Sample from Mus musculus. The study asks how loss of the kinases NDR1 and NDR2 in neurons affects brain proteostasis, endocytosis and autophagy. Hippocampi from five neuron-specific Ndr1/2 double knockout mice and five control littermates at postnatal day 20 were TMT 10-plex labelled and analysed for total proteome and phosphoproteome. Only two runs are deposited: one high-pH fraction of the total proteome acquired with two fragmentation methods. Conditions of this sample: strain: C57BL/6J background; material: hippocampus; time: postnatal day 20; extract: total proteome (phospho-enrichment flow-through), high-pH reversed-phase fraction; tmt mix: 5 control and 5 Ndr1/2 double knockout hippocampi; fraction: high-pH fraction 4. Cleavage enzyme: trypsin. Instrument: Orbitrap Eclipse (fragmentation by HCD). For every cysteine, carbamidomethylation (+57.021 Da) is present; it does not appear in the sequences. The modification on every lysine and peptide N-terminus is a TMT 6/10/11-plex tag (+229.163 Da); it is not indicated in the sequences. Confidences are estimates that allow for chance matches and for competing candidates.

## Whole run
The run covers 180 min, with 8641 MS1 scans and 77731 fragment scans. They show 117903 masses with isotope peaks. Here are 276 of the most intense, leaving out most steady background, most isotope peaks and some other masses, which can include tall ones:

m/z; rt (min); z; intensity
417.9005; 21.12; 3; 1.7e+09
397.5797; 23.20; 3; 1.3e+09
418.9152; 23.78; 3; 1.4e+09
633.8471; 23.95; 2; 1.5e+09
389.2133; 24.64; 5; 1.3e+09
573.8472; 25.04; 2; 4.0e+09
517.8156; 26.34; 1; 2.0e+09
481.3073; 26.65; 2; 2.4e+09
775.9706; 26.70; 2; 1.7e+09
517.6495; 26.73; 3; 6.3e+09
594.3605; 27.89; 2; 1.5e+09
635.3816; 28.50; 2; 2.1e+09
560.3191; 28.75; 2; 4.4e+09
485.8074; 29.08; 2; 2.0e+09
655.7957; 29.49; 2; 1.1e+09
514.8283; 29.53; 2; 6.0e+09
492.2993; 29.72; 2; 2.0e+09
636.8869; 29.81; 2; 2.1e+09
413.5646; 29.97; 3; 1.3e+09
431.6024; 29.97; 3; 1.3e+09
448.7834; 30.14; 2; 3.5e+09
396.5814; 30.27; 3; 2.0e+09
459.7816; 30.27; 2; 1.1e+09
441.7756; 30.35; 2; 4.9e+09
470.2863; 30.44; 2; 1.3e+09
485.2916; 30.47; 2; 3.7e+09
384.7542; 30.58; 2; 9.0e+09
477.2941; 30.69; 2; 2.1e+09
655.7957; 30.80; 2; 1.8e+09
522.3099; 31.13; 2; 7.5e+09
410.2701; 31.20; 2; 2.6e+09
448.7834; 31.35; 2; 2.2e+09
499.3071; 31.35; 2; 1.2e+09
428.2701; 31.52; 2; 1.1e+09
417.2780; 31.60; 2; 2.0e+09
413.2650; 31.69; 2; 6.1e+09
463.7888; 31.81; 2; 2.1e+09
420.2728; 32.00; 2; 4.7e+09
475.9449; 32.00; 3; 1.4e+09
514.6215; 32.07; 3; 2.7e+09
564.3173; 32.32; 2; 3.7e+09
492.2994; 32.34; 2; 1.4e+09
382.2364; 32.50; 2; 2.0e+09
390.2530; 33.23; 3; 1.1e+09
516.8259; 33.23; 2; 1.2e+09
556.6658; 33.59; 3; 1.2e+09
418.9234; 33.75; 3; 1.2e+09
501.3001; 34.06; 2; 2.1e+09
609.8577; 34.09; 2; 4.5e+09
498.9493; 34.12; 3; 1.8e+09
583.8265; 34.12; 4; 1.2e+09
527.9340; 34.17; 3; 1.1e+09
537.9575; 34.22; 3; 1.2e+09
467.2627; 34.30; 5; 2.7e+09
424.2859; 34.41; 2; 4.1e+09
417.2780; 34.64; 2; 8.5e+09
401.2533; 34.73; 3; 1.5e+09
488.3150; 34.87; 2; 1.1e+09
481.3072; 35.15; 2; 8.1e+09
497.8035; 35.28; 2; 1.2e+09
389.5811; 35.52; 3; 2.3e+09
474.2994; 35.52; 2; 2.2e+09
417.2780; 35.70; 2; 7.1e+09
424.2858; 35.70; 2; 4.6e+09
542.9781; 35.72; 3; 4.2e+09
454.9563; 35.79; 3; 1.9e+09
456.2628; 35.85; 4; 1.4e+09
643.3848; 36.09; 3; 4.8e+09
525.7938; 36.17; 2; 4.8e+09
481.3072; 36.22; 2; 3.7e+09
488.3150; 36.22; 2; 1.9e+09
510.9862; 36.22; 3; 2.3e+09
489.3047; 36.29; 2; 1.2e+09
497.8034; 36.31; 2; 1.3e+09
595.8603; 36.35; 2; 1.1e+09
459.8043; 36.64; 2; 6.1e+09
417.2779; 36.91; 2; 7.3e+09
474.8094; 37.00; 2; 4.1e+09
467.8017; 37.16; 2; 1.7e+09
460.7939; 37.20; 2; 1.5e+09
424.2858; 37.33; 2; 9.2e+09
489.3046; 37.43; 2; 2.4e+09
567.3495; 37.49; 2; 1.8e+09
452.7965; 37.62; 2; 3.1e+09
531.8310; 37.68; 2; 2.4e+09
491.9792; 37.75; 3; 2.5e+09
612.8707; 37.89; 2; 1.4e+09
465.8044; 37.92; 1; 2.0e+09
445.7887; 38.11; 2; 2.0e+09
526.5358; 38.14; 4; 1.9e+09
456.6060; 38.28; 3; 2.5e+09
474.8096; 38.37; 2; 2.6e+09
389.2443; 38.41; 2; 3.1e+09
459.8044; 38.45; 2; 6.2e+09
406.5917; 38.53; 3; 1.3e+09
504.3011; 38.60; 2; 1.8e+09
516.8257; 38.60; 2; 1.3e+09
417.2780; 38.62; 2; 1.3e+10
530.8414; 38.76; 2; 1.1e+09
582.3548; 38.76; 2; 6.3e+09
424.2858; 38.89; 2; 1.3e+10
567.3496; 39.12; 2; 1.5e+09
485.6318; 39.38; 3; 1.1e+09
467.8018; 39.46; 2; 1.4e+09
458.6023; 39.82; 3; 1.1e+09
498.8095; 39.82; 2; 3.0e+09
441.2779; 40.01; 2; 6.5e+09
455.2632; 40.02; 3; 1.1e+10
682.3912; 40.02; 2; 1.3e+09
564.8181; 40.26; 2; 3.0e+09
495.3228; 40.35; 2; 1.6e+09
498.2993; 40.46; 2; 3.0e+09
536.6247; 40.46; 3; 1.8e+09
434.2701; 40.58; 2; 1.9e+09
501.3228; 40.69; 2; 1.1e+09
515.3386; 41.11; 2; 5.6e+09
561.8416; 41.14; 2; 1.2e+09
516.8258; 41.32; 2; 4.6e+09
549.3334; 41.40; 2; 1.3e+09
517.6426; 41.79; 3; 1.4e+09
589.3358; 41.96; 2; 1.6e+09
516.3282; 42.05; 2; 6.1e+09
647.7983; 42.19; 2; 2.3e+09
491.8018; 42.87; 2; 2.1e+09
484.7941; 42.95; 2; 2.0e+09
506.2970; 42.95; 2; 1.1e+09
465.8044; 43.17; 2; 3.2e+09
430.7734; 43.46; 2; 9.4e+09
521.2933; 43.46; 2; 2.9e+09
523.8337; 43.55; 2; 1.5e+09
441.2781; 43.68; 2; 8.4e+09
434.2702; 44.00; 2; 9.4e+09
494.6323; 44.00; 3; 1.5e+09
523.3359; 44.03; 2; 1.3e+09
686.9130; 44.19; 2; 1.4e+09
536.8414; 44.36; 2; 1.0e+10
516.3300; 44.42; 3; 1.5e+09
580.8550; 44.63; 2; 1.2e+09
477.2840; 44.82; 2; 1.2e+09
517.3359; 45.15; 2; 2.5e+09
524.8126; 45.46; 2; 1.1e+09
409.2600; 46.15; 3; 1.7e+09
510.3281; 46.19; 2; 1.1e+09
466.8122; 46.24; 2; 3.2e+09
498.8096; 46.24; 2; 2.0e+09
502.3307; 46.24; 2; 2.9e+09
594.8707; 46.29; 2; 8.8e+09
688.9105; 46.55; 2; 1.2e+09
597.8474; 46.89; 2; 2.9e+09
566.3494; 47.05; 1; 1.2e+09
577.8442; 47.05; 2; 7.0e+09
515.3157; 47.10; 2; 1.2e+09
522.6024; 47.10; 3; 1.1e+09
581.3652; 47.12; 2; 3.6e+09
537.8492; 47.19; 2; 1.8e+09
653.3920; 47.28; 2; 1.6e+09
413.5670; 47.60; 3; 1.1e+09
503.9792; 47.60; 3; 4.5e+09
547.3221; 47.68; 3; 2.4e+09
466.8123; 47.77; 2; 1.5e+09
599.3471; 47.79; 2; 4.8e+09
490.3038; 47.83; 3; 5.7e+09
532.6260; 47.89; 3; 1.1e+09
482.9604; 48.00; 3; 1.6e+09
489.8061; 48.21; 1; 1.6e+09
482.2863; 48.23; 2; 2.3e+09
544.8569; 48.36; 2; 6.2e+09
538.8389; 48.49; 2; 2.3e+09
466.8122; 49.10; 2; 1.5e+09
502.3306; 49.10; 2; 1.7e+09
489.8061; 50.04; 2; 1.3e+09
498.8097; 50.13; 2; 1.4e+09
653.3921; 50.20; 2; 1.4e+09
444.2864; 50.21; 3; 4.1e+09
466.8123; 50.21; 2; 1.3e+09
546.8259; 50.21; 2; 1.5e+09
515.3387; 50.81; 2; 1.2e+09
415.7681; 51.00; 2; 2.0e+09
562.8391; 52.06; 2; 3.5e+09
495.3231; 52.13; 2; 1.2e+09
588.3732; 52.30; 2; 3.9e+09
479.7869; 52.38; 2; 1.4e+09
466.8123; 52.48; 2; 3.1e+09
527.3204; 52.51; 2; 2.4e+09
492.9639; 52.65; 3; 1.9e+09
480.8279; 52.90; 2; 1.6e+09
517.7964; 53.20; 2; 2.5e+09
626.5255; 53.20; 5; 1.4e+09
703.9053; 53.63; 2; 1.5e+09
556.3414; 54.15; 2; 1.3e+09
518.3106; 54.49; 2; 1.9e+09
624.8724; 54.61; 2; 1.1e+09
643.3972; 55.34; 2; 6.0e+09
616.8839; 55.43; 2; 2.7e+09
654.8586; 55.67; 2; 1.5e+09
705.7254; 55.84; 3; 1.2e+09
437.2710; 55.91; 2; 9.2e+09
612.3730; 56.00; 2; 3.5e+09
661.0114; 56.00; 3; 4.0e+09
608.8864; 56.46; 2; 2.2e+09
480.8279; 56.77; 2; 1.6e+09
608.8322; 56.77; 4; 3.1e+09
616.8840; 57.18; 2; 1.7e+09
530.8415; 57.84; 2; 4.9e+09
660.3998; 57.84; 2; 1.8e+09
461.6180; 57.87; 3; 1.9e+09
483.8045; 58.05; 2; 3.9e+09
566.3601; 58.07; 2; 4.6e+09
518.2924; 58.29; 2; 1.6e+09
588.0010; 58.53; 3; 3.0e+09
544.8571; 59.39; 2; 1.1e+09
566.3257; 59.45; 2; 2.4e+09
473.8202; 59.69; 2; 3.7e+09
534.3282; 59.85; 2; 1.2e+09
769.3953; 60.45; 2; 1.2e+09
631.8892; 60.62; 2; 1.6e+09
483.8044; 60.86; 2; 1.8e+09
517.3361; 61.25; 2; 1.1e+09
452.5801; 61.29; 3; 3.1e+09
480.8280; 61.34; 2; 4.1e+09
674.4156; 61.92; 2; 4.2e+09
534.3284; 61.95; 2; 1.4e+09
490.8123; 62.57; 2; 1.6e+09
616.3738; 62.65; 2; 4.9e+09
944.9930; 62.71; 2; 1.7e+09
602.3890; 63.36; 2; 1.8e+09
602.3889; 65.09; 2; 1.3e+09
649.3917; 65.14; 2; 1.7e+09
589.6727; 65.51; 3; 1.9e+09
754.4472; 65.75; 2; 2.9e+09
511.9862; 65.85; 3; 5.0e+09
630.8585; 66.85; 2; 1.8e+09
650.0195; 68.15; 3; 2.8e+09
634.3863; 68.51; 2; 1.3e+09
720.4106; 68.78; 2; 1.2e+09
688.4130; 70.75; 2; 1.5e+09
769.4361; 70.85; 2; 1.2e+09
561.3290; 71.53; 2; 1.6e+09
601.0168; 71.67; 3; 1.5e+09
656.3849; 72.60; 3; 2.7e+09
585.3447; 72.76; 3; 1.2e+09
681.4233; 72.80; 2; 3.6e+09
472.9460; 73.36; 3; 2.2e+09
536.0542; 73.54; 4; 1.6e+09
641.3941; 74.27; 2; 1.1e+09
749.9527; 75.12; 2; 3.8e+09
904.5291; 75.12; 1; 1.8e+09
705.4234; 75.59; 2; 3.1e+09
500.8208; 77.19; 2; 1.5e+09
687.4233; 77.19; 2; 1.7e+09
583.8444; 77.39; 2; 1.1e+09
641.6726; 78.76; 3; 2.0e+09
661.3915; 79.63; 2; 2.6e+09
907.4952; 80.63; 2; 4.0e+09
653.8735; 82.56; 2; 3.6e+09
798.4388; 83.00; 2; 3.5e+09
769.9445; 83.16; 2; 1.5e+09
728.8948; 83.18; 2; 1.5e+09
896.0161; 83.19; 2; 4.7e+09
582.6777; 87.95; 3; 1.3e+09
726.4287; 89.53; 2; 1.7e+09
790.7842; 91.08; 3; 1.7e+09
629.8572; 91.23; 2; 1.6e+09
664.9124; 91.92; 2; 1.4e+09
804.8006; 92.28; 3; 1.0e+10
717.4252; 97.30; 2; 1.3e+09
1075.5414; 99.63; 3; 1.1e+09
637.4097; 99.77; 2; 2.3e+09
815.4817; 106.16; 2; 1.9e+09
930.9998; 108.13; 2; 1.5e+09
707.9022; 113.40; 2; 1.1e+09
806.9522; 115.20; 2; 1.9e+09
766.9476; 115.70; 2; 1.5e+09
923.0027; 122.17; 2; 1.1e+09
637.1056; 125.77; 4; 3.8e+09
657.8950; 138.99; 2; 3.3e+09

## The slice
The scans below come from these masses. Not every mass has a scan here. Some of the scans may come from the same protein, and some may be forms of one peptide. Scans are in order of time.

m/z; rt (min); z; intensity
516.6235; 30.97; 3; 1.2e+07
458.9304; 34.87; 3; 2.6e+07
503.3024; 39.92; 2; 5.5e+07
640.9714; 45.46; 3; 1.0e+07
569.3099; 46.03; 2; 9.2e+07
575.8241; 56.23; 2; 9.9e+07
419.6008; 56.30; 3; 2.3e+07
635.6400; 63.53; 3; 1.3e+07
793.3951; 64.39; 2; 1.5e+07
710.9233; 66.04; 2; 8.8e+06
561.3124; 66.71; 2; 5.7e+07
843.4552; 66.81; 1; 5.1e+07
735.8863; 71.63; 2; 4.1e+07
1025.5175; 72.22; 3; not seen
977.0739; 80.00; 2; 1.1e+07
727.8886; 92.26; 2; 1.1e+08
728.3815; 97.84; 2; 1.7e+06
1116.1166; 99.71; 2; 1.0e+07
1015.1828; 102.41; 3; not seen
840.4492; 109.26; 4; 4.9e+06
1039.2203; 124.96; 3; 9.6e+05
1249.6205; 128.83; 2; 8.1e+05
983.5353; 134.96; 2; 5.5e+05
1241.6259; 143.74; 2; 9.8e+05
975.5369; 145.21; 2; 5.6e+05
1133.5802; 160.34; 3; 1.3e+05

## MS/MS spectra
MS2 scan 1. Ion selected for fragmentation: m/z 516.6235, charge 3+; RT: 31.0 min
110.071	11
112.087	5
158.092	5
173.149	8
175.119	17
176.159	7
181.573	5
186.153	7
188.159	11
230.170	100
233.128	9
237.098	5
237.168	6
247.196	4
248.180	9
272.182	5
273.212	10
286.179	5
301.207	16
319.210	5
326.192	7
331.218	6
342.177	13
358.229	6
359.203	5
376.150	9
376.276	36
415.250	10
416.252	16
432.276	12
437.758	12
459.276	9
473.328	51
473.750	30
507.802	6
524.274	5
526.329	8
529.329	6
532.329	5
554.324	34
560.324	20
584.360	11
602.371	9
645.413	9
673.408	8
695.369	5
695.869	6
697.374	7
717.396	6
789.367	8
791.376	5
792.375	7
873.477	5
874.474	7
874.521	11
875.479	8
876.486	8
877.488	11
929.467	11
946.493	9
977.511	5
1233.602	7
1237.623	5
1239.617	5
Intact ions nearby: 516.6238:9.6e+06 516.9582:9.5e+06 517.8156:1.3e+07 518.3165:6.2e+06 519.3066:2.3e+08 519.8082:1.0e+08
Call: ANRPYDEPK
Reliability: very high, 99%
Protein: Calretinin (Calb2, Q08331)
Matched peaks: {"376.276": "y1", "473.328": "y2", "237.168": "y2++", "602.371": "y3", "717.396": "y4", "359.203": "y4++", "977.511": "y6", "301.207": "b1", "415.250": "b2", "286.179": "b3++", "946.493": "b6", "473.750": "b6++", "584.360": "y3-H2O", "554.324": "b3-NH3", "326.192": "b4-NH3++", "929.467": "b6-NH3", "273.212": "a1", "376.150": "int. PYD", "112.087": "immonium R-NH3", "230.170": "tag ion"}

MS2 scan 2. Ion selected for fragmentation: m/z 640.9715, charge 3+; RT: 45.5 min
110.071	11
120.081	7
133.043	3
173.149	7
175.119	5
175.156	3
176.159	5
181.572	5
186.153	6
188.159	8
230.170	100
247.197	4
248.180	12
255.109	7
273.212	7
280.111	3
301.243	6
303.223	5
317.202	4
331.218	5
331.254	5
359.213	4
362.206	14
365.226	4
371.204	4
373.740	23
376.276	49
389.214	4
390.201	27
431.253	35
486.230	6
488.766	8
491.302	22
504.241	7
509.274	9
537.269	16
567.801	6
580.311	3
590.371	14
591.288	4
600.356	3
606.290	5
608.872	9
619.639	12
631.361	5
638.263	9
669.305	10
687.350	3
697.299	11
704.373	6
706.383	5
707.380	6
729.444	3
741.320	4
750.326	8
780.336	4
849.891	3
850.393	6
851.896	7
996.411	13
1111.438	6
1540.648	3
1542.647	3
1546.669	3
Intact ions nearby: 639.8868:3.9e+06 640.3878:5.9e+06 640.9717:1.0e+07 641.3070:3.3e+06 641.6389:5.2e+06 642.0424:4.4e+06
Call: CFCM[Oxidation]TDDRVDK
Reliability: very high, 99%
Protein: 480-kDa ankyrinG (Ank3, W6PPR4)
Matched peaks: {"376.276": "y1", "491.302": "y2", "590.371": "y3", "373.740": "y4++", "431.253": "y5++", "488.766": "y6++", "390.201": "b1", "537.269": "b2", "697.299": "b3", "729.444": "y4-NH3", "365.226": "y4-NH3++", "780.336": "b4-CH4SO", "996.411": "b6-CH4SO", "1111.438": "b7-CH4SO", "362.206": "a1", "509.274": "a2", "669.305": "a3", "619.639": "parent-CH4SO+++", "371.204": "int. DRV", "486.230": "int. DDRV", "120.081": "immonium F", "133.043": "immonium C(cam)", "230.170": "tag ion"}

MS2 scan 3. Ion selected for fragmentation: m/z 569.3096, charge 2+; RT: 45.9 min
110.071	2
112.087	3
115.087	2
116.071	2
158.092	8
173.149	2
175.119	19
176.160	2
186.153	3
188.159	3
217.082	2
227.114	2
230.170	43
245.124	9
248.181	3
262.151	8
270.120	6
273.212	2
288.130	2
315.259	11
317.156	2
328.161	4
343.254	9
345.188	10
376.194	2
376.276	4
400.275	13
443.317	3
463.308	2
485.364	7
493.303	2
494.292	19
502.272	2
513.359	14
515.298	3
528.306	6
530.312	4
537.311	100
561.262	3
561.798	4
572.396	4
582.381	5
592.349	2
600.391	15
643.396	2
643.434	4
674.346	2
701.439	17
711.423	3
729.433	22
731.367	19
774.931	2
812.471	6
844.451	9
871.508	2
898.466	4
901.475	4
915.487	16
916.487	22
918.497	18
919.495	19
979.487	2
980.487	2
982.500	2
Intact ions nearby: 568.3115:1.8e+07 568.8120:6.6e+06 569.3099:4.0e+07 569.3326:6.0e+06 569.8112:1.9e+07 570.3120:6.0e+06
Call: LGLSEM[Oxidation]SR
Reliability: very high, 99%
Protein: Calretinin (Calb2, Q08331)
Matched peaks: {"175.119": "y1", "262.151": "y2", "343.254": "b1", "400.275": "b2", "513.359": "b3", "600.391": "b4", "729.433": "b5", "158.092": "y1-NH3", "245.124": "y2-NH3", "345.188": "y3-CH4SO", "561.262": "y5-CH4SO", "674.346": "y6-CH4SO", "731.367": "y7-CH4SO", "582.381": "b4-H2O", "711.423": "b5-H2O", "812.471": "b6-CH4SO", "315.259": "a1", "485.364": "a3", "572.396": "a4", "701.439": "a5", "537.311": "parent-CH4SO++", "112.087": "immonium R-NH3", "230.170": "tag ion"}

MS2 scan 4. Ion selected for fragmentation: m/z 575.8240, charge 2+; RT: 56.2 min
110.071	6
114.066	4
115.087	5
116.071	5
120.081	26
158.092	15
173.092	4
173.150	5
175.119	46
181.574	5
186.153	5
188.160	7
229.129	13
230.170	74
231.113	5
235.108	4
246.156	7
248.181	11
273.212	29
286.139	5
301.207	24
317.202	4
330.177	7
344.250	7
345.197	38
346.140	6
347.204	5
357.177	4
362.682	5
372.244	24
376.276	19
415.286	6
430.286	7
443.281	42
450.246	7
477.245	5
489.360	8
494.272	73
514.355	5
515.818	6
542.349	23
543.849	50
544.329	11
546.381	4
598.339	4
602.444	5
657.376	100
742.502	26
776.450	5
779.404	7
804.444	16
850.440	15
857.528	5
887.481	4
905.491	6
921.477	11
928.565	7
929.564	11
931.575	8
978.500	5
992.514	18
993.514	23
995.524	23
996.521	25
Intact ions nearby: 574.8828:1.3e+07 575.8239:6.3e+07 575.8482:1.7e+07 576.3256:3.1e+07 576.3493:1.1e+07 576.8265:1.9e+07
Call: AAAVDFTAR
Reliability: very high, 99%
Protein: 480-kDa ankyrinG (Ank3, W6PPR4)
Matched peaks: {"175.119": "y1", "246.156": "y2", "347.204": "y3", "494.272": "y4", "779.404": "y7", "850.440": "y8", "301.207": "b1", "372.244": "b2", "443.281": "b3", "542.349": "b4", "657.376": "b5", "804.444": "b6", "905.491": "b7", "158.092": "y1-NH3", "229.129": "y2-NH3", "330.177": "y3-NH3", "477.245": "y4-NH3", "887.481": "b7-H2O", "273.212": "a1", "344.250": "a2", "415.286": "a3", "514.355": "a4", "776.450": "a6", "173.092": "int. TA", "286.139": "int. AVD", "357.177": "int. AAVD", "120.081": "immonium F", "230.170": "tag ion"}

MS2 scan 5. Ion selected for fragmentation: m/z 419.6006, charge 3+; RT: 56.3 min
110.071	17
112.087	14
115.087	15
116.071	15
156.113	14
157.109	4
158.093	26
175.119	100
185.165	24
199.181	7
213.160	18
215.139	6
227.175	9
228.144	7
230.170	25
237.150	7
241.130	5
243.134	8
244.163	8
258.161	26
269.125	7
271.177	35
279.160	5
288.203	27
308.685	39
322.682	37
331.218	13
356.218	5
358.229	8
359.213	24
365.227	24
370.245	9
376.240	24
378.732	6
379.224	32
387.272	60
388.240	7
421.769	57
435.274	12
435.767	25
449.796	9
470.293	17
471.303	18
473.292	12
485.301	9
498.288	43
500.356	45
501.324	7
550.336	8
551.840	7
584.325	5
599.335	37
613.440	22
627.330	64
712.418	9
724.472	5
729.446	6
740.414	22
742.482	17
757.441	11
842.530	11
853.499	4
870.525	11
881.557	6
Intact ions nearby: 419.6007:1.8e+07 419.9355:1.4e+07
Call: ERELIVLR
Reliability: very high, 99%
Protein: 480-kDa ankyrinG (Ank3, W6PPR4)
Matched peaks: {"175.119": "y1", "288.203": "y2", "387.272": "y3", "500.356": "y4", "613.440": "y5", "742.482": "y6", "449.796": "y7++", "359.213": "b1", "258.161": "b2++", "322.682": "b3++", "757.441": "b4", "379.224": "b4++", "870.525": "b5", "435.767": "b5++", "485.301": "b6++", "157.109": "y1-H2O", "158.093": "y1-NH3", "271.177": "y2-NH3", "370.245": "y3-NH3", "724.472": "y6-H2O", "881.557": "y7-NH3", "498.288": "b2-NH3", "627.330": "b3-NH3", "740.414": "b4-NH3", "853.499": "b5-NH3", "331.218": "a1", "729.446": "a4", "842.530": "a5", "185.165": "int. IV-CO", "199.181": "int. LI-CO", "213.160": "int. IV", "215.139": "int. EL-CO", "227.175": "int. LI", "243.134": "int. EL", "356.218": "int. ELI", "112.087": "immonium R-NH3", "230.170": "tag ion"}

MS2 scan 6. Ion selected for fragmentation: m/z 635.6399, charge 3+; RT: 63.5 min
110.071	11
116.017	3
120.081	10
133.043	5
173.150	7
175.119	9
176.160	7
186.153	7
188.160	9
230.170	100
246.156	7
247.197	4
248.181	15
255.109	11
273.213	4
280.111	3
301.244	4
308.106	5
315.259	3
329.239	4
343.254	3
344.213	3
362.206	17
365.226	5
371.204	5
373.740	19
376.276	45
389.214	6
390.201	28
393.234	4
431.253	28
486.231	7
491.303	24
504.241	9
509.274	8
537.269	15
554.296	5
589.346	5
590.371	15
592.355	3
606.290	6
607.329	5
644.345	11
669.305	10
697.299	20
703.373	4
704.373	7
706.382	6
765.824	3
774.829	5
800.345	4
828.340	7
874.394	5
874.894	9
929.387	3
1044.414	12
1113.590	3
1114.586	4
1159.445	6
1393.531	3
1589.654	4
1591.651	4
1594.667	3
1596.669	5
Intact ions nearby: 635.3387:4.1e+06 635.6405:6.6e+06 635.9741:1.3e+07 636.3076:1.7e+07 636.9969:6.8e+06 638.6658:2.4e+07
Against scan 2, the neutral mass is about 15.99 Da lighter. Recurring here: that scan's b1, b2, b3, y1, y2, y3, y4++ and y5++.
Call: CFCMTDDRVDK
Reliability: very high, 99%
Protein: 480-kDa ankyrinG (Ank3, W6PPR4)
Matched peaks: {"376.276": "y1", "491.303": "y2", "246.156": "y2++", "590.371": "y3", "373.740": "y4++", "431.253": "y5++", "390.201": "b1", "537.269": "b2", "697.299": "b3", "828.340": "b4", "929.387": "b5", "1044.414": "b6", "1159.445": "b7", "365.226": "y4-NH3++", "362.206": "a1", "509.274": "a2", "669.305": "a3", "800.345": "a4", "280.111": "int. FC-CO", "308.106": "int. FC", "371.204": "int. DRV", "486.231": "int. DDRV", "120.081": "immonium F", "133.043": "immonium C(cam)", "230.170": "tag ion"}

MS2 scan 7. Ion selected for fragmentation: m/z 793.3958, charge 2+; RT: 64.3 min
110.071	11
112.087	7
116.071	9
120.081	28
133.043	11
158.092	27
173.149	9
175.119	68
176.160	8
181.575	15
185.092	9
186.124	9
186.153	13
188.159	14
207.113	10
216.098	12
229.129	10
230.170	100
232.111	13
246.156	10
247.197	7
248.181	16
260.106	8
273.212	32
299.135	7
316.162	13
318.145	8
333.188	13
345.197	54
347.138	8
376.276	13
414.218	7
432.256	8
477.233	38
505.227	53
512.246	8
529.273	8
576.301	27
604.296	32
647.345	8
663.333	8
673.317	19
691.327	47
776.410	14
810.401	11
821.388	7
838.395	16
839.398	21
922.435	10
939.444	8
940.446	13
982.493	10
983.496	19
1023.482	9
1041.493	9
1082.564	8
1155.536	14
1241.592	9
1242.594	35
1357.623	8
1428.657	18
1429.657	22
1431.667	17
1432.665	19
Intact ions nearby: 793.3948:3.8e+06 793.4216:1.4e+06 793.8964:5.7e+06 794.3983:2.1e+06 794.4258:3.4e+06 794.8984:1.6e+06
Call: DCVSFTTNVSAR
Reliability: very high, 99%
Protein: 480-kDa ankyrinG (Ank3, W6PPR4)
Matched peaks: {"175.119": "y1", "246.156": "y2", "333.188": "y3", "432.256": "y4", "647.345": "y6", "982.493": "y9", "1241.592": "y11", "345.197": "b1", "505.227": "b2", "604.296": "b3", "691.327": "b4", "838.395": "b5", "939.444": "b6", "158.092": "y1-NH3", "229.129": "y2-NH3", "316.162": "y3-NH3", "529.273": "y5-NH3", "673.317": "b4-H2O", "477.233": "a2", "576.301": "a3", "663.333": "a4", "810.401": "a5", "216.098": "int. TN", "232.111": "int. CV-CO", "260.106": "int. CV", "347.138": "int. CVS", "112.087": "immonium R-NH3", "120.081": "immonium F", "133.043": "immonium C(cam)", "230.170": "tag ion"}

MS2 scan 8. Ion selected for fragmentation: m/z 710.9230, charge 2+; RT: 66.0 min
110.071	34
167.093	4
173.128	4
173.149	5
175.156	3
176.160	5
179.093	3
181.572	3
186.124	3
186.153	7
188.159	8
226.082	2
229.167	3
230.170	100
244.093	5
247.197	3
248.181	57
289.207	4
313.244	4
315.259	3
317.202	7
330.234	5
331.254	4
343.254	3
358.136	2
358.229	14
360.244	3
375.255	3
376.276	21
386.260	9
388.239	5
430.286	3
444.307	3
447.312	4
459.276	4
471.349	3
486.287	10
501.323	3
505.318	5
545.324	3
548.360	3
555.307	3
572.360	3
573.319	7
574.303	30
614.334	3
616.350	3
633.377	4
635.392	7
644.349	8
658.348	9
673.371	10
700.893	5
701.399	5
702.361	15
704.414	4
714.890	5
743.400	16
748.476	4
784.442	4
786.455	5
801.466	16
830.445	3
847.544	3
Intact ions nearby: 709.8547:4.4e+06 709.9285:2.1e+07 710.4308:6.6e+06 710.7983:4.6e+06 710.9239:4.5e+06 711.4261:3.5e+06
Call: SAADVISTAK
Reliability: very high, 99%
Protein: 480-kDa ankyrinG (Ank3, W6PPR4)
Matched peaks: {"376.276": "y1", "447.312": "y2", "548.360": "y3", "635.392": "y4", "748.476": "y5", "847.544": "y6", "317.202": "b1", "388.239": "b2", "459.276": "b3", "574.303": "b4", "673.371": "b5", "786.455": "b6", "430.286": "y2-NH3", "289.207": "a1", "360.244": "a2", "230.170": "tag ion"}

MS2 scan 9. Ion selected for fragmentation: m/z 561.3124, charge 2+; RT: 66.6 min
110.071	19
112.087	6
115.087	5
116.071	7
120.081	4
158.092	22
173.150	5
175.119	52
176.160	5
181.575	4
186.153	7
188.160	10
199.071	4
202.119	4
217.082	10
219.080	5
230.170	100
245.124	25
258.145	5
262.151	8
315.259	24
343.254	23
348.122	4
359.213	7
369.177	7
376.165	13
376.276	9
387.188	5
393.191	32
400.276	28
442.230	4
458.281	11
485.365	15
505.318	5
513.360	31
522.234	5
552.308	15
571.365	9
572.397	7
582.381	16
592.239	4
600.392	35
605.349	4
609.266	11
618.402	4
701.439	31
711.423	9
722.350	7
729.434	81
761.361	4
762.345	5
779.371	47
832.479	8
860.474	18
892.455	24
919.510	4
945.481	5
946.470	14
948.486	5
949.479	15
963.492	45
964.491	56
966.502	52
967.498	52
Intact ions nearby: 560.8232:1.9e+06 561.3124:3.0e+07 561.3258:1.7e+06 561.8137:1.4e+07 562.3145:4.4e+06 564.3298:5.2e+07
Compared with scan 3, this peptide measures about 15.99 Da lighter. Recurring here: scan 3's b1, b2, b3, b4, b5, y1 and y2.
Call: LGLSEMSR
Reliability: very high, 99%
Protein: Calretinin (Calb2, Q08331)
Matched peaks: {"175.119": "y1", "262.151": "y2", "393.191": "y3", "522.234": "y4", "609.266": "y5", "722.350": "y6", "779.371": "y7", "343.254": "b1", "400.276": "b2", "513.360": "b3", "600.392": "b4", "729.434": "b5", "860.474": "b6", "158.092": "y1-NH3", "245.124": "y2-NH3", "376.165": "y3-NH3", "592.239": "y5-NH3", "761.361": "y7-H2O", "762.345": "y7-NH3", "582.381": "b4-H2O", "711.423": "b5-H2O", "315.259": "a1", "485.365": "a3", "572.397": "a4", "701.439": "a5", "832.479": "a6", "552.308": "parent-H2O++", "199.071": "int. SE-H2O", "217.082": "int. SE", "219.080": "int. MS", "258.145": "int. GLS", "348.122": "int. SEM", "387.188": "int. GLSE", "112.087": "immonium R-NH3", "230.170": "tag ion"}

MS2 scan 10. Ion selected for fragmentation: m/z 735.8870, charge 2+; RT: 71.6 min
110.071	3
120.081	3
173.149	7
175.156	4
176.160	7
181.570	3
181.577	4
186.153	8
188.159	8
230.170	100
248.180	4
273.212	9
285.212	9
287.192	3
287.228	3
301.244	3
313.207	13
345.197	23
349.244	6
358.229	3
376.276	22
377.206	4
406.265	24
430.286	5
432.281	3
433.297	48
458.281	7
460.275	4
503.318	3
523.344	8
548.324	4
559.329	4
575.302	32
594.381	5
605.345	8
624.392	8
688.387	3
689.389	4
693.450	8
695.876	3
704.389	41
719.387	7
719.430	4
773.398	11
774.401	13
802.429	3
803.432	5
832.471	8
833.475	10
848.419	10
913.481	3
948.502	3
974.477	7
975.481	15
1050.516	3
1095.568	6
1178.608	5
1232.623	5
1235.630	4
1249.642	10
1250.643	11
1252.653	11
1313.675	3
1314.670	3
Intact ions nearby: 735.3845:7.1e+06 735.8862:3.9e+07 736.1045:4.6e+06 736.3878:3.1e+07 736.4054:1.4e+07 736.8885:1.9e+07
Call: M[Oxidation]FDLNGDGK
Reliability: very high, 99%
Protein: Calretinin (Calb2, Q08331)
Matched peaks: {"376.276": "y1", "433.297": "y2", "548.324": "y3", "605.345": "y4", "719.387": "y5", "832.471": "y6", "377.206": "b1", "460.275": "b2-CH4SO", "575.302": "b3-CH4SO", "688.387": "b4-CH4SO", "802.429": "b5-CH4SO", "848.419": "b5-H2O", "974.477": "b7-CH4SO", "120.081": "immonium F", "230.170": "tag ion"}

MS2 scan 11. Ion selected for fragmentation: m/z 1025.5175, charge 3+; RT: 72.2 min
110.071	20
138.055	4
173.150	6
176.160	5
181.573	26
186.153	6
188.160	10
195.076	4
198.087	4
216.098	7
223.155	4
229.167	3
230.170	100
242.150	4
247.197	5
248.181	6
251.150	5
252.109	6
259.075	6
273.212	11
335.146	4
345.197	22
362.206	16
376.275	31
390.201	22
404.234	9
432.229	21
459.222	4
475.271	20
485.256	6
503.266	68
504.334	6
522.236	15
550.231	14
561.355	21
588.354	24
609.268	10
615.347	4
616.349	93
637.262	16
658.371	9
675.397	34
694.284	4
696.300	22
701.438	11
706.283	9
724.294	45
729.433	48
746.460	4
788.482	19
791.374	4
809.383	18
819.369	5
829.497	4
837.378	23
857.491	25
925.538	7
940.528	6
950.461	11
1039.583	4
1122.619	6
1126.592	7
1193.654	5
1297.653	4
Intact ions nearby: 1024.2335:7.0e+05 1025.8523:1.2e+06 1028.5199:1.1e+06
Call: DSALIQM[Oxidation]ADGNQSQLAM[Oxidation]NHLNGQK
Reliability: very high, 99%
Protein: Polypyrimidine tract-binding protein 2 (Ptbp2, Q91Z31)
Matched peaks: {"376.275": "y1", "504.334": "y2", "561.355": "y3", "675.397": "y4", "788.482": "y5", "925.538": "y6", "1039.583": "y7", "345.197": "b1", "432.229": "b2", "503.266": "b3", "616.349": "b4", "729.433": "b5", "857.491": "b6", "658.371": "y4-NH3", "1122.619": "y8-CH4SO", "1193.654": "y9-CH4SO", "485.256": "b3-H2O", "940.528": "b7-CH4SO", "1126.592": "b9-CH4SO", "1297.653": "b11-CH4SO", "404.234": "a2", "475.271": "a3", "588.354": "a4", "701.438": "a5", "829.497": "a6", "198.087": "int. QS-H2O", "216.098": "int. QS", "223.155": "int. HL-CO", "242.150": "int. IQ", "251.150": "int. HL", "252.109": "int. NH", "110.071": "immonium H", "230.170": "tag ion"}

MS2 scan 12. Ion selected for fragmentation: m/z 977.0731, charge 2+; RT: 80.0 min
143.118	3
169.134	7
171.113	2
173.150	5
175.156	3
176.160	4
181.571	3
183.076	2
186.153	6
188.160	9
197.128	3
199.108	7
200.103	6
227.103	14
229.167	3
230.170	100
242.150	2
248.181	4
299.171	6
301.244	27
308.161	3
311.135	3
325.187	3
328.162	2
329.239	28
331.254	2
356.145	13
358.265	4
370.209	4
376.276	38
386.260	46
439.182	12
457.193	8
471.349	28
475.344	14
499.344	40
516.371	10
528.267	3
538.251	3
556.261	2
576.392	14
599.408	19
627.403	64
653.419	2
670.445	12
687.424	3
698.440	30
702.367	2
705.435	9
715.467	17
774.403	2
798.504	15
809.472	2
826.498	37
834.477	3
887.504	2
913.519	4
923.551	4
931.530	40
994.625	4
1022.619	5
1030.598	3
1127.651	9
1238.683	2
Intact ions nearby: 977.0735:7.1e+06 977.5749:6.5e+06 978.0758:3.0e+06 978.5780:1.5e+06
Call: VGLQAQPVPEETVK
Reliability: very high, 99%
Protein: 480-kDa ankyrinG (Ank3, W6PPR4)
Matched peaks: {"376.276": "y1", "475.344": "y2", "576.392": "y3", "705.435": "y4", "834.477": "y5", "931.530": "y6", "1030.598": "y7", "1127.651": "y8", "329.239": "b1", "386.260": "b2", "499.344": "b3", "627.403": "b4", "698.440": "b5", "826.498": "b6", "923.551": "b7", "1022.619": "b8", "687.424": "y4-H2O", "913.519": "y6-H2O", "1238.683": "y9-NH3", "809.472": "b6-NH3", "301.244": "a1", "358.265": "a2", "471.349": "a3", "599.408": "a4", "670.445": "a5", "798.504": "a6", "994.625": "a8", "143.118": "int. GL-CO", "169.134": "int. PV-CO", "171.113": "int. GL", "197.128": "int. PV", "199.108": "int. PE-CO", "200.103": "int. QA", "227.103": "int. PE", "242.150": "int. LQ", "299.171": "int. GLQ", "325.187": "int. QPV", "328.162": "int. QAQ", "356.145": "int. PEE", "370.209": "int. GLQA", "457.193": "int. PEET", "556.261": "int. PEETV", "230.170": "tag ion"}

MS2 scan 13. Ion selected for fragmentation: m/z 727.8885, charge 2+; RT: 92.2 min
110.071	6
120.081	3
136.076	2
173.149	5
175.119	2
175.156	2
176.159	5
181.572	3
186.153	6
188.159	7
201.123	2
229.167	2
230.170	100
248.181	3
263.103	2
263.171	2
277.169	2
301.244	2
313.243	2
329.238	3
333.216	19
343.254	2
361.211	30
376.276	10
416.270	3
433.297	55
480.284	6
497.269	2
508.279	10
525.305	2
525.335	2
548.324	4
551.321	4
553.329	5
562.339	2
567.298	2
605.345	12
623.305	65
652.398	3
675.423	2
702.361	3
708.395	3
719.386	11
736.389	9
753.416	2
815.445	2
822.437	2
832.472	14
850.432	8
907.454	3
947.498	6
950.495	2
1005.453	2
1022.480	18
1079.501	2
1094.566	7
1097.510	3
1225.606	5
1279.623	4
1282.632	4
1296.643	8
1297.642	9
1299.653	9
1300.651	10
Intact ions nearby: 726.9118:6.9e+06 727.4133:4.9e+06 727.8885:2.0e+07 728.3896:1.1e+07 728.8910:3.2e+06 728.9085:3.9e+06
Relative to scan 10, the neutral mass is about 16.00 Da lighter. The peaks in common include that scan's y1, y2, y3, y4, y5 and y6. Shifted by that mass: that scan's b1 to 361.211.
Call: MFDLNGDGK
Reliability: very high, 99%
Protein: Calretinin (Calb2, Q08331)
Matched peaks: {"376.276": "y1", "433.297": "y2", "548.324": "y3", "605.345": "y4", "719.386": "y5", "832.472": "y6", "947.498": "y7", "1094.566": "y8", "361.211": "b1", "508.279": "b2", "623.305": "b3", "736.389": "b4", "850.432": "b5", "907.454": "b6", "1022.480": "b7", "1079.501": "b8", "416.270": "y2-NH3", "702.361": "y5-NH3", "815.445": "y6-NH3", "1005.453": "b7-NH3", "333.216": "a1", "480.284": "a2", "708.395": "a4", "822.437": "a5", "263.103": "int. FD", "120.081": "immonium F", "230.170": "tag ion"}

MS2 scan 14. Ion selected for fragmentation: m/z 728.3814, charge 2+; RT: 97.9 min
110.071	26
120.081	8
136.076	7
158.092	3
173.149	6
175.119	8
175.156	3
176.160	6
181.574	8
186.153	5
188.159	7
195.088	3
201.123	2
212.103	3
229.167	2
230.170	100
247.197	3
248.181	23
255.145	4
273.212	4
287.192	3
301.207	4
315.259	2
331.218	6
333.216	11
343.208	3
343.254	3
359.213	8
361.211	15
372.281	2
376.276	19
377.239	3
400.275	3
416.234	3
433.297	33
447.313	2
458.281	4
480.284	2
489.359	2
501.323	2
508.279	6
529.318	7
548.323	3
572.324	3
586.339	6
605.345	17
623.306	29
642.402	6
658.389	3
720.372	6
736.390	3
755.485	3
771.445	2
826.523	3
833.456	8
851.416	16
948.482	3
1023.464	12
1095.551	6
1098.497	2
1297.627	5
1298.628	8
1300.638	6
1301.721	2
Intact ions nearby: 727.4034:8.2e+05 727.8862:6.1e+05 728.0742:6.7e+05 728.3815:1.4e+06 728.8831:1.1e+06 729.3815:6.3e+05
Against scan 13, the neutral mass is about 0.99 Da heavier. Shared peaks include scan 13's b1, b2, b3, b4, y1, y2, y3 and y4. Shifted by that mass: scan 13's b5 to 851.416, b7 to 1023.464, y5 to 720.372, y6 to 833.456, y7 to 948.482.
Call: MFDLN[Deamidated]GDGK
Reliability: very high, 99%
Protein: Calretinin (Calb2, Q08331)
Matched peaks: {"376.276": "y1", "433.297": "y2", "548.323": "y3", "605.345": "y4", "720.372": "y5", "833.456": "y6", "948.482": "y7", "1095.551": "y8", "361.211": "b1", "508.279": "b2", "623.306": "b3", "736.390": "b4", "851.416": "b5", "1023.464": "b7", "333.216": "a1", "480.284": "a2", "120.081": "immonium F", "230.170": "tag ion"}

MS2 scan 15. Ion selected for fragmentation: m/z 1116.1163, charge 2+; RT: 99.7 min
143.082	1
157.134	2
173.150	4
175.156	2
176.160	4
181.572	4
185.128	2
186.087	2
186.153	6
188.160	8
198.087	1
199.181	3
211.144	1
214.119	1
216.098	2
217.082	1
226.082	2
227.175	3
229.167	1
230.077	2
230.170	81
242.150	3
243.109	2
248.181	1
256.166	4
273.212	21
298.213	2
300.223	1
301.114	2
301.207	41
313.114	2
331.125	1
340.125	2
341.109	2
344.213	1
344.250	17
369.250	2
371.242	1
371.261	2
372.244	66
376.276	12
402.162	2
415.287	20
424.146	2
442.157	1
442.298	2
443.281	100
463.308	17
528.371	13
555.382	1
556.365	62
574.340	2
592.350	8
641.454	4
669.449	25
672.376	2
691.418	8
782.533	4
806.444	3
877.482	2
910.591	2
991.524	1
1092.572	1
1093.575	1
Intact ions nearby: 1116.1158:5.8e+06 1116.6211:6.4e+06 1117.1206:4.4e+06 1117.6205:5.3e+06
Call: AAALLLQNDTNADVESK
Reliability: very high, 99%
Protein: 480-kDa ankyrinG (Ank3, W6PPR4)
Matched peaks: {"376.276": "y1", "463.308": "y2", "592.350": "y3", "691.418": "y4", "806.444": "y5", "877.482": "y6", "991.524": "y7", "1092.572": "y8", "301.207": "b1", "372.244": "b2", "443.281": "b3", "556.365": "b4", "669.449": "b5", "782.533": "b6", "910.591": "b7", "574.340": "y3-H2O", "273.212": "a1", "344.250": "a2", "415.287": "a3", "528.371": "a4", "641.454": "a5", "143.082": "int. AA", "157.134": "int. AL-CO", "185.128": "int. AL", "186.087": "int. NA", "198.087": "int. TN-H2O", "199.181": "int. LL-CO", "216.098": "int. TN", "217.082": "int. DT", "227.175": "int. LL", "230.077": "int. ND", "242.150": "int. LQ", "243.109": "int. QN", "256.166": "int. AAL", "298.213": "int. ALL", "301.114": "int. NAD", "313.114": "int. NDT-H2O", "331.125": "int. NDT", "369.250": "int. AALL", "402.162": "int. DTNA", "230.170": "tag ion", "1093.575": "y8 iso1"}

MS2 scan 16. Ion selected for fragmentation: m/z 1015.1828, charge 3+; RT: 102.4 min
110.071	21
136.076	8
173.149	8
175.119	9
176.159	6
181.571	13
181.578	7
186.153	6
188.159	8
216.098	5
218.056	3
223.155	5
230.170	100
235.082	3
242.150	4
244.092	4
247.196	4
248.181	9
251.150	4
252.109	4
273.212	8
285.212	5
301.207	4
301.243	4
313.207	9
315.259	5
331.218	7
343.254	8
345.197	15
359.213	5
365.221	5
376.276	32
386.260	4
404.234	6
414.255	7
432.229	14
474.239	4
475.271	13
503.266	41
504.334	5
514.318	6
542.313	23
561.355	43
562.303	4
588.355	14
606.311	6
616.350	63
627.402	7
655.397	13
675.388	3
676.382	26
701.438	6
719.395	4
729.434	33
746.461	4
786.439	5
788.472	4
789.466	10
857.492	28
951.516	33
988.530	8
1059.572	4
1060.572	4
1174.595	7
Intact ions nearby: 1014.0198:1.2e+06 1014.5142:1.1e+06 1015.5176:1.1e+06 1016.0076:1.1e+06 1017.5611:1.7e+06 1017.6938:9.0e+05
Against scan 11, the neutral mass is about 31.00 Da lighter. Shared peaks include that scan's b2, b3, b4, b5, b6, y1, y2 and y3.
Call: DSALIQMADGNQSQLAMNHLN[Deamidated]GQK
Reliability: very high, 99%
Protein: Polypyrimidine tract-binding protein 2 (Ptbp2, Q91Z31)
Matched peaks: {"376.276": "y1", "504.334": "y2", "561.355": "y3", "676.382": "y4", "789.466": "y5", "345.197": "b1", "432.229": "b2", "503.266": "b3", "616.350": "b4", "729.434": "b5", "857.492": "b6", "988.530": "b7", "1059.572": "b8", "1174.595": "b9", "404.234": "a2", "475.271": "a3", "588.355": "a4", "701.438": "a5", "216.098": "int. QS", "223.155": "int. HL-CO", "242.150": "int. IQ", "244.092": "int. ADG", "251.150": "int. HL", "252.109": "int. NH", "110.071": "immonium H", "230.170": "tag ion", "1060.572": "b8 iso1"}

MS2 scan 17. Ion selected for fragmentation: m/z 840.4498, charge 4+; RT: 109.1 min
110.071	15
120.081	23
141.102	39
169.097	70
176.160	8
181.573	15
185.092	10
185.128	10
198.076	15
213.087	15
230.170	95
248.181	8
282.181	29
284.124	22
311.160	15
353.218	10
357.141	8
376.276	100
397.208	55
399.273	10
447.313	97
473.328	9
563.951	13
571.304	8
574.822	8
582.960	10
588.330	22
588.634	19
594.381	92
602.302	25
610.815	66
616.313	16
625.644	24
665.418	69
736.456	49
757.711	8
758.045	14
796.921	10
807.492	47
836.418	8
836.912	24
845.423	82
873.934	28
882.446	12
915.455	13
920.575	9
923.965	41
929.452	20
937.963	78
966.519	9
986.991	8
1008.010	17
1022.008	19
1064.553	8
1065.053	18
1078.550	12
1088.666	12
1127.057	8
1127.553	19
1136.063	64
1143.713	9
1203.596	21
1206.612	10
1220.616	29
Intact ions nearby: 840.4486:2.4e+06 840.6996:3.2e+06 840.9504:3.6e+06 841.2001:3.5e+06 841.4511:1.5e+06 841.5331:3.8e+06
Call: SRDYTRPDLPSGDGQPALDPAIAAAFAK
Reliability: very high, 99%
Protein: Polypyrimidine tract-binding protein 2 (Ptbp2, Q91Z31)
Matched peaks: {"376.276": "y1", "447.313": "y2", "594.381": "y3", "665.418": "y4", "736.456": "y5", "807.492": "y6", "920.575": "y7", "1088.666": "y9", "588.330": "b3", "1220.616": "b8", "610.815": "b8++", "845.423": "b13++", "563.951": "b13+++", "873.934": "b14++", "582.960": "b14+++", "937.963": "b15++", "625.644": "b15+++", "1022.008": "b17++", "1078.550": "b18++", "1136.063": "b19++", "757.711": "b19+++", "571.304": "b3-NH3", "1203.596": "b8-NH3", "602.302": "b8-NH3++", "836.418": "b13-H2O++", "836.912": "b13-NH3++", "929.452": "b15-NH3++", "1127.057": "b19-H2O++", "1127.553": "b19-NH3++", "141.102": "int. PA-CO", "169.097": "int. PA", "185.092": "int. PS", "185.128": "int. AL", "213.087": "int. PD", "282.181": "int. PAL", "284.124": "int. DPA", "353.218": "int. PAIA", "357.141": "int. PSGD", "397.208": "int. PALD", "120.081": "immonium F", "230.170": "tag ion", "758.045": "b19+++ iso1"}

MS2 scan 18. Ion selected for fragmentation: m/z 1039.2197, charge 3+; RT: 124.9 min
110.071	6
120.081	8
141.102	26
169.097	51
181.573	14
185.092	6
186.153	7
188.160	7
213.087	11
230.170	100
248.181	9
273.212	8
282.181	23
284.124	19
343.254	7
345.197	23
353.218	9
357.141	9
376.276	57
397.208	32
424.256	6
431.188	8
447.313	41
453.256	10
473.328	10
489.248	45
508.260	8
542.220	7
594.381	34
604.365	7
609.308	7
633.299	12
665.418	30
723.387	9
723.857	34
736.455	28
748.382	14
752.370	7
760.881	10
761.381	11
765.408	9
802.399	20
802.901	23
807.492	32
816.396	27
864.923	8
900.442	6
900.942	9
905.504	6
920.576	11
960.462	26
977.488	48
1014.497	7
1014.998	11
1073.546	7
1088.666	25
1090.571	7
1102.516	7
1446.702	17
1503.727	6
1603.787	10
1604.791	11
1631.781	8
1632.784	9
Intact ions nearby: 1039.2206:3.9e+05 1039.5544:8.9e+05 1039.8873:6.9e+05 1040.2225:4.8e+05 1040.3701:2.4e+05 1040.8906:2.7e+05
Relative to scan 17, this peptide measures about 243.13 Da lighter. The peaks in common include that scan's y1, y2, y3, y4, y5, y6, y7 and y9. Moved by the same mass, divided by the ion's charge: scan 17's b3 to 345.197 (b1 here), b8 to 977.488 (b6 here), b8++ to 489.248 (b6++ here), b13++ to 723.857 (b11++ here), b14++ to 752.370 (b12++ here).
Call: DYTRPDLPSGDGQPALDPAIAAAFAK
Reliability: very high, 99%
Protein: Polypyrimidine tract-binding protein 2 (Ptbp2, Q91Z31)
Matched peaks: {"376.276": "y1", "447.313": "y2", "594.381": "y3", "665.418": "y4", "736.455": "y5", "807.492": "y6", "920.576": "y7", "1088.666": "y9", "345.197": "b1", "508.260": "b2", "609.308": "b3", "765.408": "b4", "977.488": "b6", "489.248": "b6++", "1090.571": "b7", "1446.702": "b11", "723.857": "b11++", "1503.727": "b12", "752.370": "b12++", "1631.781": "b13", "816.396": "b13++", "864.923": "b14++", "900.442": "b15++", "1014.497": "b17++", "748.382": "b4-NH3", "960.462": "b6-NH3", "1073.546": "b7-NH3", "1603.787": "a13", "141.102": "int. PA-CO", "169.097": "int. PA", "185.092": "int. PS", "213.087": "int. PD", "282.181": "int. PAL", "284.124": "int. DPA", "353.218": "int. PAIA", "357.141": "int. PSGD", "397.208": "int. PALD", "424.256": "int. PAIAA", "542.220": "int. PSGDGQ", "120.081": "immonium F", "230.170": "tag ion", "900.942": "b15++ iso1", "1014.998": "b17++ iso1", "1604.791": "a13 iso1", "1632.784": "b13 iso1"}

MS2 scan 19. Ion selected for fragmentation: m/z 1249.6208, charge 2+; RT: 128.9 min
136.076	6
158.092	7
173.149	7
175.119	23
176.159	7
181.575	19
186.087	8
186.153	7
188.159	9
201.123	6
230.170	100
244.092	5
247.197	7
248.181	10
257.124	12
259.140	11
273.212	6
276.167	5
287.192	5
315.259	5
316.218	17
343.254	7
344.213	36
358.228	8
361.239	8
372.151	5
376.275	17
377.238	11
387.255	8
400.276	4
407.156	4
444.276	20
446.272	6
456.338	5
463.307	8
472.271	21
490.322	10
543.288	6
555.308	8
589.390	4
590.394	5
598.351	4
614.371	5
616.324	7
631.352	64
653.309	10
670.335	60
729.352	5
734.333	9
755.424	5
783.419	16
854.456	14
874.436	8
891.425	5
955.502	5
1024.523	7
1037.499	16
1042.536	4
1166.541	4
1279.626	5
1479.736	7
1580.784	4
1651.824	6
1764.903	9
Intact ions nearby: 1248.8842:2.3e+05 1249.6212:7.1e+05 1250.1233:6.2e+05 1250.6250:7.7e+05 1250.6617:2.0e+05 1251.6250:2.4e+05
Call: NQM[Oxidation]DIATSLLEYGADANAVTR
Reliability: very high, 99%
Protein: 480-kDa ankyrinG (Ank3, W6PPR4)
Matched peaks: {"175.119": "y1", "276.167": "y2", "446.272": "y4", "631.352": "y6", "874.436": "y9", "1037.499": "y10", "1166.541": "y11", "1279.626": "y12", "1479.736": "y14", "1580.784": "y15", "1651.824": "y16", "1764.903": "y17", "344.213": "b1", "472.271": "b2", "734.333": "b4", "158.092": "y1-NH3", "259.140": "y2-NH3", "543.288": "y5-NH3", "729.352": "y7-NH3", "555.308": "b3-CH4SO", "670.335": "b4-CH4SO", "783.419": "b5-CH4SO", "854.456": "b6-CH4SO", "955.502": "b7-CH4SO", "1042.536": "b8-CH4SO", "316.218": "a1", "444.276": "a2", "244.092": "int. GAD", "257.124": "int. ANA", "372.151": "int. ADAN", "407.156": "int. YGAD", "136.076": "immonium Y", "230.170": "tag ion"}

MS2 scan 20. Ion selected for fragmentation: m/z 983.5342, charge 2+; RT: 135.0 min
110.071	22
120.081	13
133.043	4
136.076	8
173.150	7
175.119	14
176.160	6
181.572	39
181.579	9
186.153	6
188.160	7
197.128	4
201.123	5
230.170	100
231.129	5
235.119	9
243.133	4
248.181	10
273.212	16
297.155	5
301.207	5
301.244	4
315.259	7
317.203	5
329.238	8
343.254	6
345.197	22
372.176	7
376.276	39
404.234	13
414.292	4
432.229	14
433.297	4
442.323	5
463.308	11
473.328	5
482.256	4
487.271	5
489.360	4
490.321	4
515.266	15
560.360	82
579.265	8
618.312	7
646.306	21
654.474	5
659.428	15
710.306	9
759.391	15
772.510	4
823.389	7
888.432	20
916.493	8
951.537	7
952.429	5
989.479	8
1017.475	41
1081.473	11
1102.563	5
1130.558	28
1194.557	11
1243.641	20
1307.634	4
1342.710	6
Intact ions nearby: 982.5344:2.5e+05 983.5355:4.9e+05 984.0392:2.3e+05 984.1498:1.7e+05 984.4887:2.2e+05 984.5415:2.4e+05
Call: DSM[Oxidation]MIEELLVPSK
Reliability: high, 95%
Other contenders: DSMM[Oxidation]IEELLVPSK (very low, 5%)
The doubt is over which residue is modified.
Protein: 480-kDa ankyrinG (Ank3, W6PPR4)
Matched peaks, assuming the first: {"376.276": "y1", "463.308": "y2", "560.360": "y3", "659.428": "y4", "772.510": "y5", "345.197": "b1", "432.229": "b2", "579.265": "b3", "710.306": "b4", "823.389": "b5", "952.429": "b6", "1081.473": "b7", "1194.557": "b8", "1307.634": "b9", "515.266": "b3-CH4SO", "646.306": "b4-CH4SO", "759.391": "b5-CH4SO", "888.432": "b6-CH4SO", "1017.475": "b7-CH4SO", "1130.558": "b8-CH4SO", "1243.641": "b9-CH4SO", "1342.710": "b10-CH4SO", "317.203": "a1", "404.234": "a2", "951.537": "parent-CH4SO++", "372.176": "int. IEE", "230.170": "tag ion"}

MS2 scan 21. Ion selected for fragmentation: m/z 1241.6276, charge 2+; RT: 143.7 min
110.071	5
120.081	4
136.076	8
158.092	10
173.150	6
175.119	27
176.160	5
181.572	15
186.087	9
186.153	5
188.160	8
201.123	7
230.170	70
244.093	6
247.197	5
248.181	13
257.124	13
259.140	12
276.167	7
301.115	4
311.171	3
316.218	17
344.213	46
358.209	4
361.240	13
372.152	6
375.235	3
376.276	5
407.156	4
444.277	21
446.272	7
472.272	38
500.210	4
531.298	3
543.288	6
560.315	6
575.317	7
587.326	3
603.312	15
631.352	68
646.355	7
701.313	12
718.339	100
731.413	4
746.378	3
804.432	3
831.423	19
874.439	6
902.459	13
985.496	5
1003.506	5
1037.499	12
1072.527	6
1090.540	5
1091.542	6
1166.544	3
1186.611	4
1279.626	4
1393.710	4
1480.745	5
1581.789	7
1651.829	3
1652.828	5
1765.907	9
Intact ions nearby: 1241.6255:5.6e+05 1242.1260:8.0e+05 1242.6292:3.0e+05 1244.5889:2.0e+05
Against scan 19, this peptide measures about 15.99 Da lighter. Recurring here: scan 19's y2, y4, y6, y9, y10, y11, y12 and y16. Shifted by that mass: that scan's b4 to 718.339.
Call: NQMDIATSLLEYGADANAVTR
Reliability: very high, 99%
Protein: 480-kDa ankyrinG (Ank3, W6PPR4)
Matched peaks: {"175.119": "y1", "276.167": "y2", "375.235": "y3", "446.272": "y4", "560.315": "y5", "631.352": "y6", "746.378": "y7", "874.439": "y9", "1037.499": "y10", "1166.544": "y11", "1279.626": "y12", "1651.829": "y16", "344.213": "b1", "472.272": "b2", "603.312": "b3", "718.339": "b4", "831.423": "b5", "902.459": "b6", "1003.506": "b7", "1090.540": "b8", "158.092": "y1-NH3", "259.140": "y2-NH3", "358.209": "y3-NH3", "543.288": "y5-NH3", "701.313": "b4-NH3", "985.496": "b7-H2O", "1072.527": "b8-H2O", "316.218": "a1", "444.277": "a2", "575.317": "a3", "186.087": "int. AN", "201.123": "int. SL", "244.093": "int. GAD", "257.124": "int. ANA", "301.115": "int. DAN", "372.152": "int. ADAN", "407.156": "int. YGAD", "136.076": "immonium Y", "230.170": "tag ion", "1091.542": "b8 iso1", "1652.828": "y16 iso1"}

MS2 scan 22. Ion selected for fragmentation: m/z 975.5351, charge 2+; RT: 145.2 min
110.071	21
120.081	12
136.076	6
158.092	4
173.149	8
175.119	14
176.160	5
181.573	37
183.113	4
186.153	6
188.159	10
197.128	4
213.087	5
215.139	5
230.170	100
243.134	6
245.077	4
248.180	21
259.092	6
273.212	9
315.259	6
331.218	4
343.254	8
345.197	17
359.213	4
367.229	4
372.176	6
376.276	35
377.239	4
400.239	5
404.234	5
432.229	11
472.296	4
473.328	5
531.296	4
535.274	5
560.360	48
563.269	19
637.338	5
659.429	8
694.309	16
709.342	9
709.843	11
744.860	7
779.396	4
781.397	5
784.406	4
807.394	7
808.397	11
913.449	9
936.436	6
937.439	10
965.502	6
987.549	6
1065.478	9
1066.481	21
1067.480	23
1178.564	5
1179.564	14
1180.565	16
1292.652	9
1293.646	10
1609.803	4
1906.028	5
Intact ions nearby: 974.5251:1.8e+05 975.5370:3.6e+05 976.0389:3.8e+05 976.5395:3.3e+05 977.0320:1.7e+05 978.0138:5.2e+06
Compared with scan 20, this peptide measures about 16.00 Da lighter. Recurring here: scan 20's b1, b2, y1, y3 and y4. Moved by the same mass: that scan's b3 to 563.269, b4 to 694.309, b5 to 807.394, b6 to 936.436, b7 to 1065.478.
Call: DSMMIEELLVPSK
Reliability: very high, 99%
Protein: 480-kDa ankyrinG (Ank3, W6PPR4)
Matched peaks: {"376.276": "y1", "560.360": "y3", "659.429": "y4", "345.197": "b1", "432.229": "b2", "563.269": "b3", "694.309": "b4", "807.394": "b5", "936.436": "b6", "1065.478": "b7", "1178.564": "b8", "404.234": "a2", "535.274": "a3", "779.396": "a5", "372.176": "int. IEE", "230.170": "tag ion"}

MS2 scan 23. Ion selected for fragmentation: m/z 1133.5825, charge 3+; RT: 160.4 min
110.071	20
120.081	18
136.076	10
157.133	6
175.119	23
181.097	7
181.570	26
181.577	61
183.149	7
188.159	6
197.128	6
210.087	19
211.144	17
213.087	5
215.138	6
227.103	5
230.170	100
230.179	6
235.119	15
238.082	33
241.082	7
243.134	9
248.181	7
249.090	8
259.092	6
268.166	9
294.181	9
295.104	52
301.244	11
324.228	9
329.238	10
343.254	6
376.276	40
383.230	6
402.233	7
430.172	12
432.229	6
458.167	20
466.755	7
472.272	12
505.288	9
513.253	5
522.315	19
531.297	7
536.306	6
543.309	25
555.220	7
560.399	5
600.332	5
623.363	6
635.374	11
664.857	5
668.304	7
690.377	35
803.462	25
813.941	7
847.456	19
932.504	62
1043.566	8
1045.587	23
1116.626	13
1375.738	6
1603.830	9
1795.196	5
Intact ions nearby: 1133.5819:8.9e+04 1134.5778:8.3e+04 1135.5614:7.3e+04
Call: NQAFLELATEEAAITM[Oxidation]VNYYSAVTPHLR via the M+1 peak
Reliability: high, 90%
Protein: Polypyrimidine tract-binding protein 2 (Ptbp2, Q91Z31)
Matched peaks: {"175.119": "y1", "522.315": "y4", "623.363": "y5", "1043.566": "y9", "472.272": "b2", "543.309": "b3", "690.377": "b4", "803.462": "b5", "932.504": "b6", "1045.587": "b7", "1116.626": "b8", "505.288": "y4-NH3", "1603.830": "y14-CH4SO", "110.071": "immonium H", "120.081": "immonium F", "136.076": "immonium Y", "230.170": "tag ion"}

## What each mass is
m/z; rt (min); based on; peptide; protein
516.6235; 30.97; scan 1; ANRPYDEPK; Calb2
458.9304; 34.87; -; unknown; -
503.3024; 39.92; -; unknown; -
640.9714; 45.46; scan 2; CFCM[Oxidation]TDDRVDK; Ank3
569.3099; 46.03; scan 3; LGLSEM[Oxidation]SR; Calb2
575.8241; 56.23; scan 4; AAAVDFTAR; Ank3
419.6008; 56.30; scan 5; ERELIVLR; Ank3
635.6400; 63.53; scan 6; CFCMTDDRVDK; Ank3
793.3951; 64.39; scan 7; DCVSFTTNVSAR; Ank3
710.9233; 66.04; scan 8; SAADVISTAK; Ank3
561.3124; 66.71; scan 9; LGLSEMSR; Calb2
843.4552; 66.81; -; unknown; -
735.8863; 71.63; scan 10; M[Oxidation]FDLNGDGK; Calb2
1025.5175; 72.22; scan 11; DSALIQM[Oxidation]ADGNQSQLAM[Oxidation]NHLNGQK; Ptbp2
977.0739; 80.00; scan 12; VGLQAQPVPEETVK; Ank3
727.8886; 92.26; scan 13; MFDLNGDGK; Calb2
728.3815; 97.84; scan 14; MFDLN[Deamidated]GDGK; Calb2
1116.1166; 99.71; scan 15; AAALLLQNDTNADVESK; Ank3
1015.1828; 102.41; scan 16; DSALIQMADGNQSQLAMNHLN[Deamidated]GQK; Ptbp2
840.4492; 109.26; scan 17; SRDYTRPDLPSGDGQPALDPAIAAAFAK; Ptbp2
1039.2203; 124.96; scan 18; DYTRPDLPSGDGQPALDPAIAAAFAK; Ptbp2
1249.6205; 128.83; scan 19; NQM[Oxidation]DIATSLLEYGADANAVTR; Ank3
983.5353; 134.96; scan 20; DSM[Oxidation]MIEELLVPSK (site uncertain); Ank3
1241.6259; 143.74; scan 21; NQMDIATSLLEYGADANAVTR; Ank3
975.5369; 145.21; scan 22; DSMMIEELLVPSK; Ank3
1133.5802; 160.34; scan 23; NQAFLELATEEAAITM[Oxidation]VNYYSAVTPHLR via the M+1 peak; Ptbp2

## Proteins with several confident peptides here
- Scans 1, 3, 9, 10, 13 and 14: 3 peptides of Calretinin (Calb2, Q08331). These scans cover residues 143-151 and 162-178 of its 271 residues.
- Scans 2, 4, 5, 6, 7, 8, 12, 15, 19, 20, 21 and 22: 9 peptides of 480-kDa ankyrinG (Ank3, W6PPR4). These scans cover residues 217-233, 258-266, 642-662, 933-945, 1074-1081, 1177-1190, 1271-1282, 1330-1340 and 1683-1692 of its 4332 residues.
- Scans 11, 16, 17, 18 and 23: 4 peptides of Polypyrimidine tract-binding protein 2 (Ptbp2, Q91Z31). These scans cover residues 95-122, 269-296 and 376-399 of its 531 residues.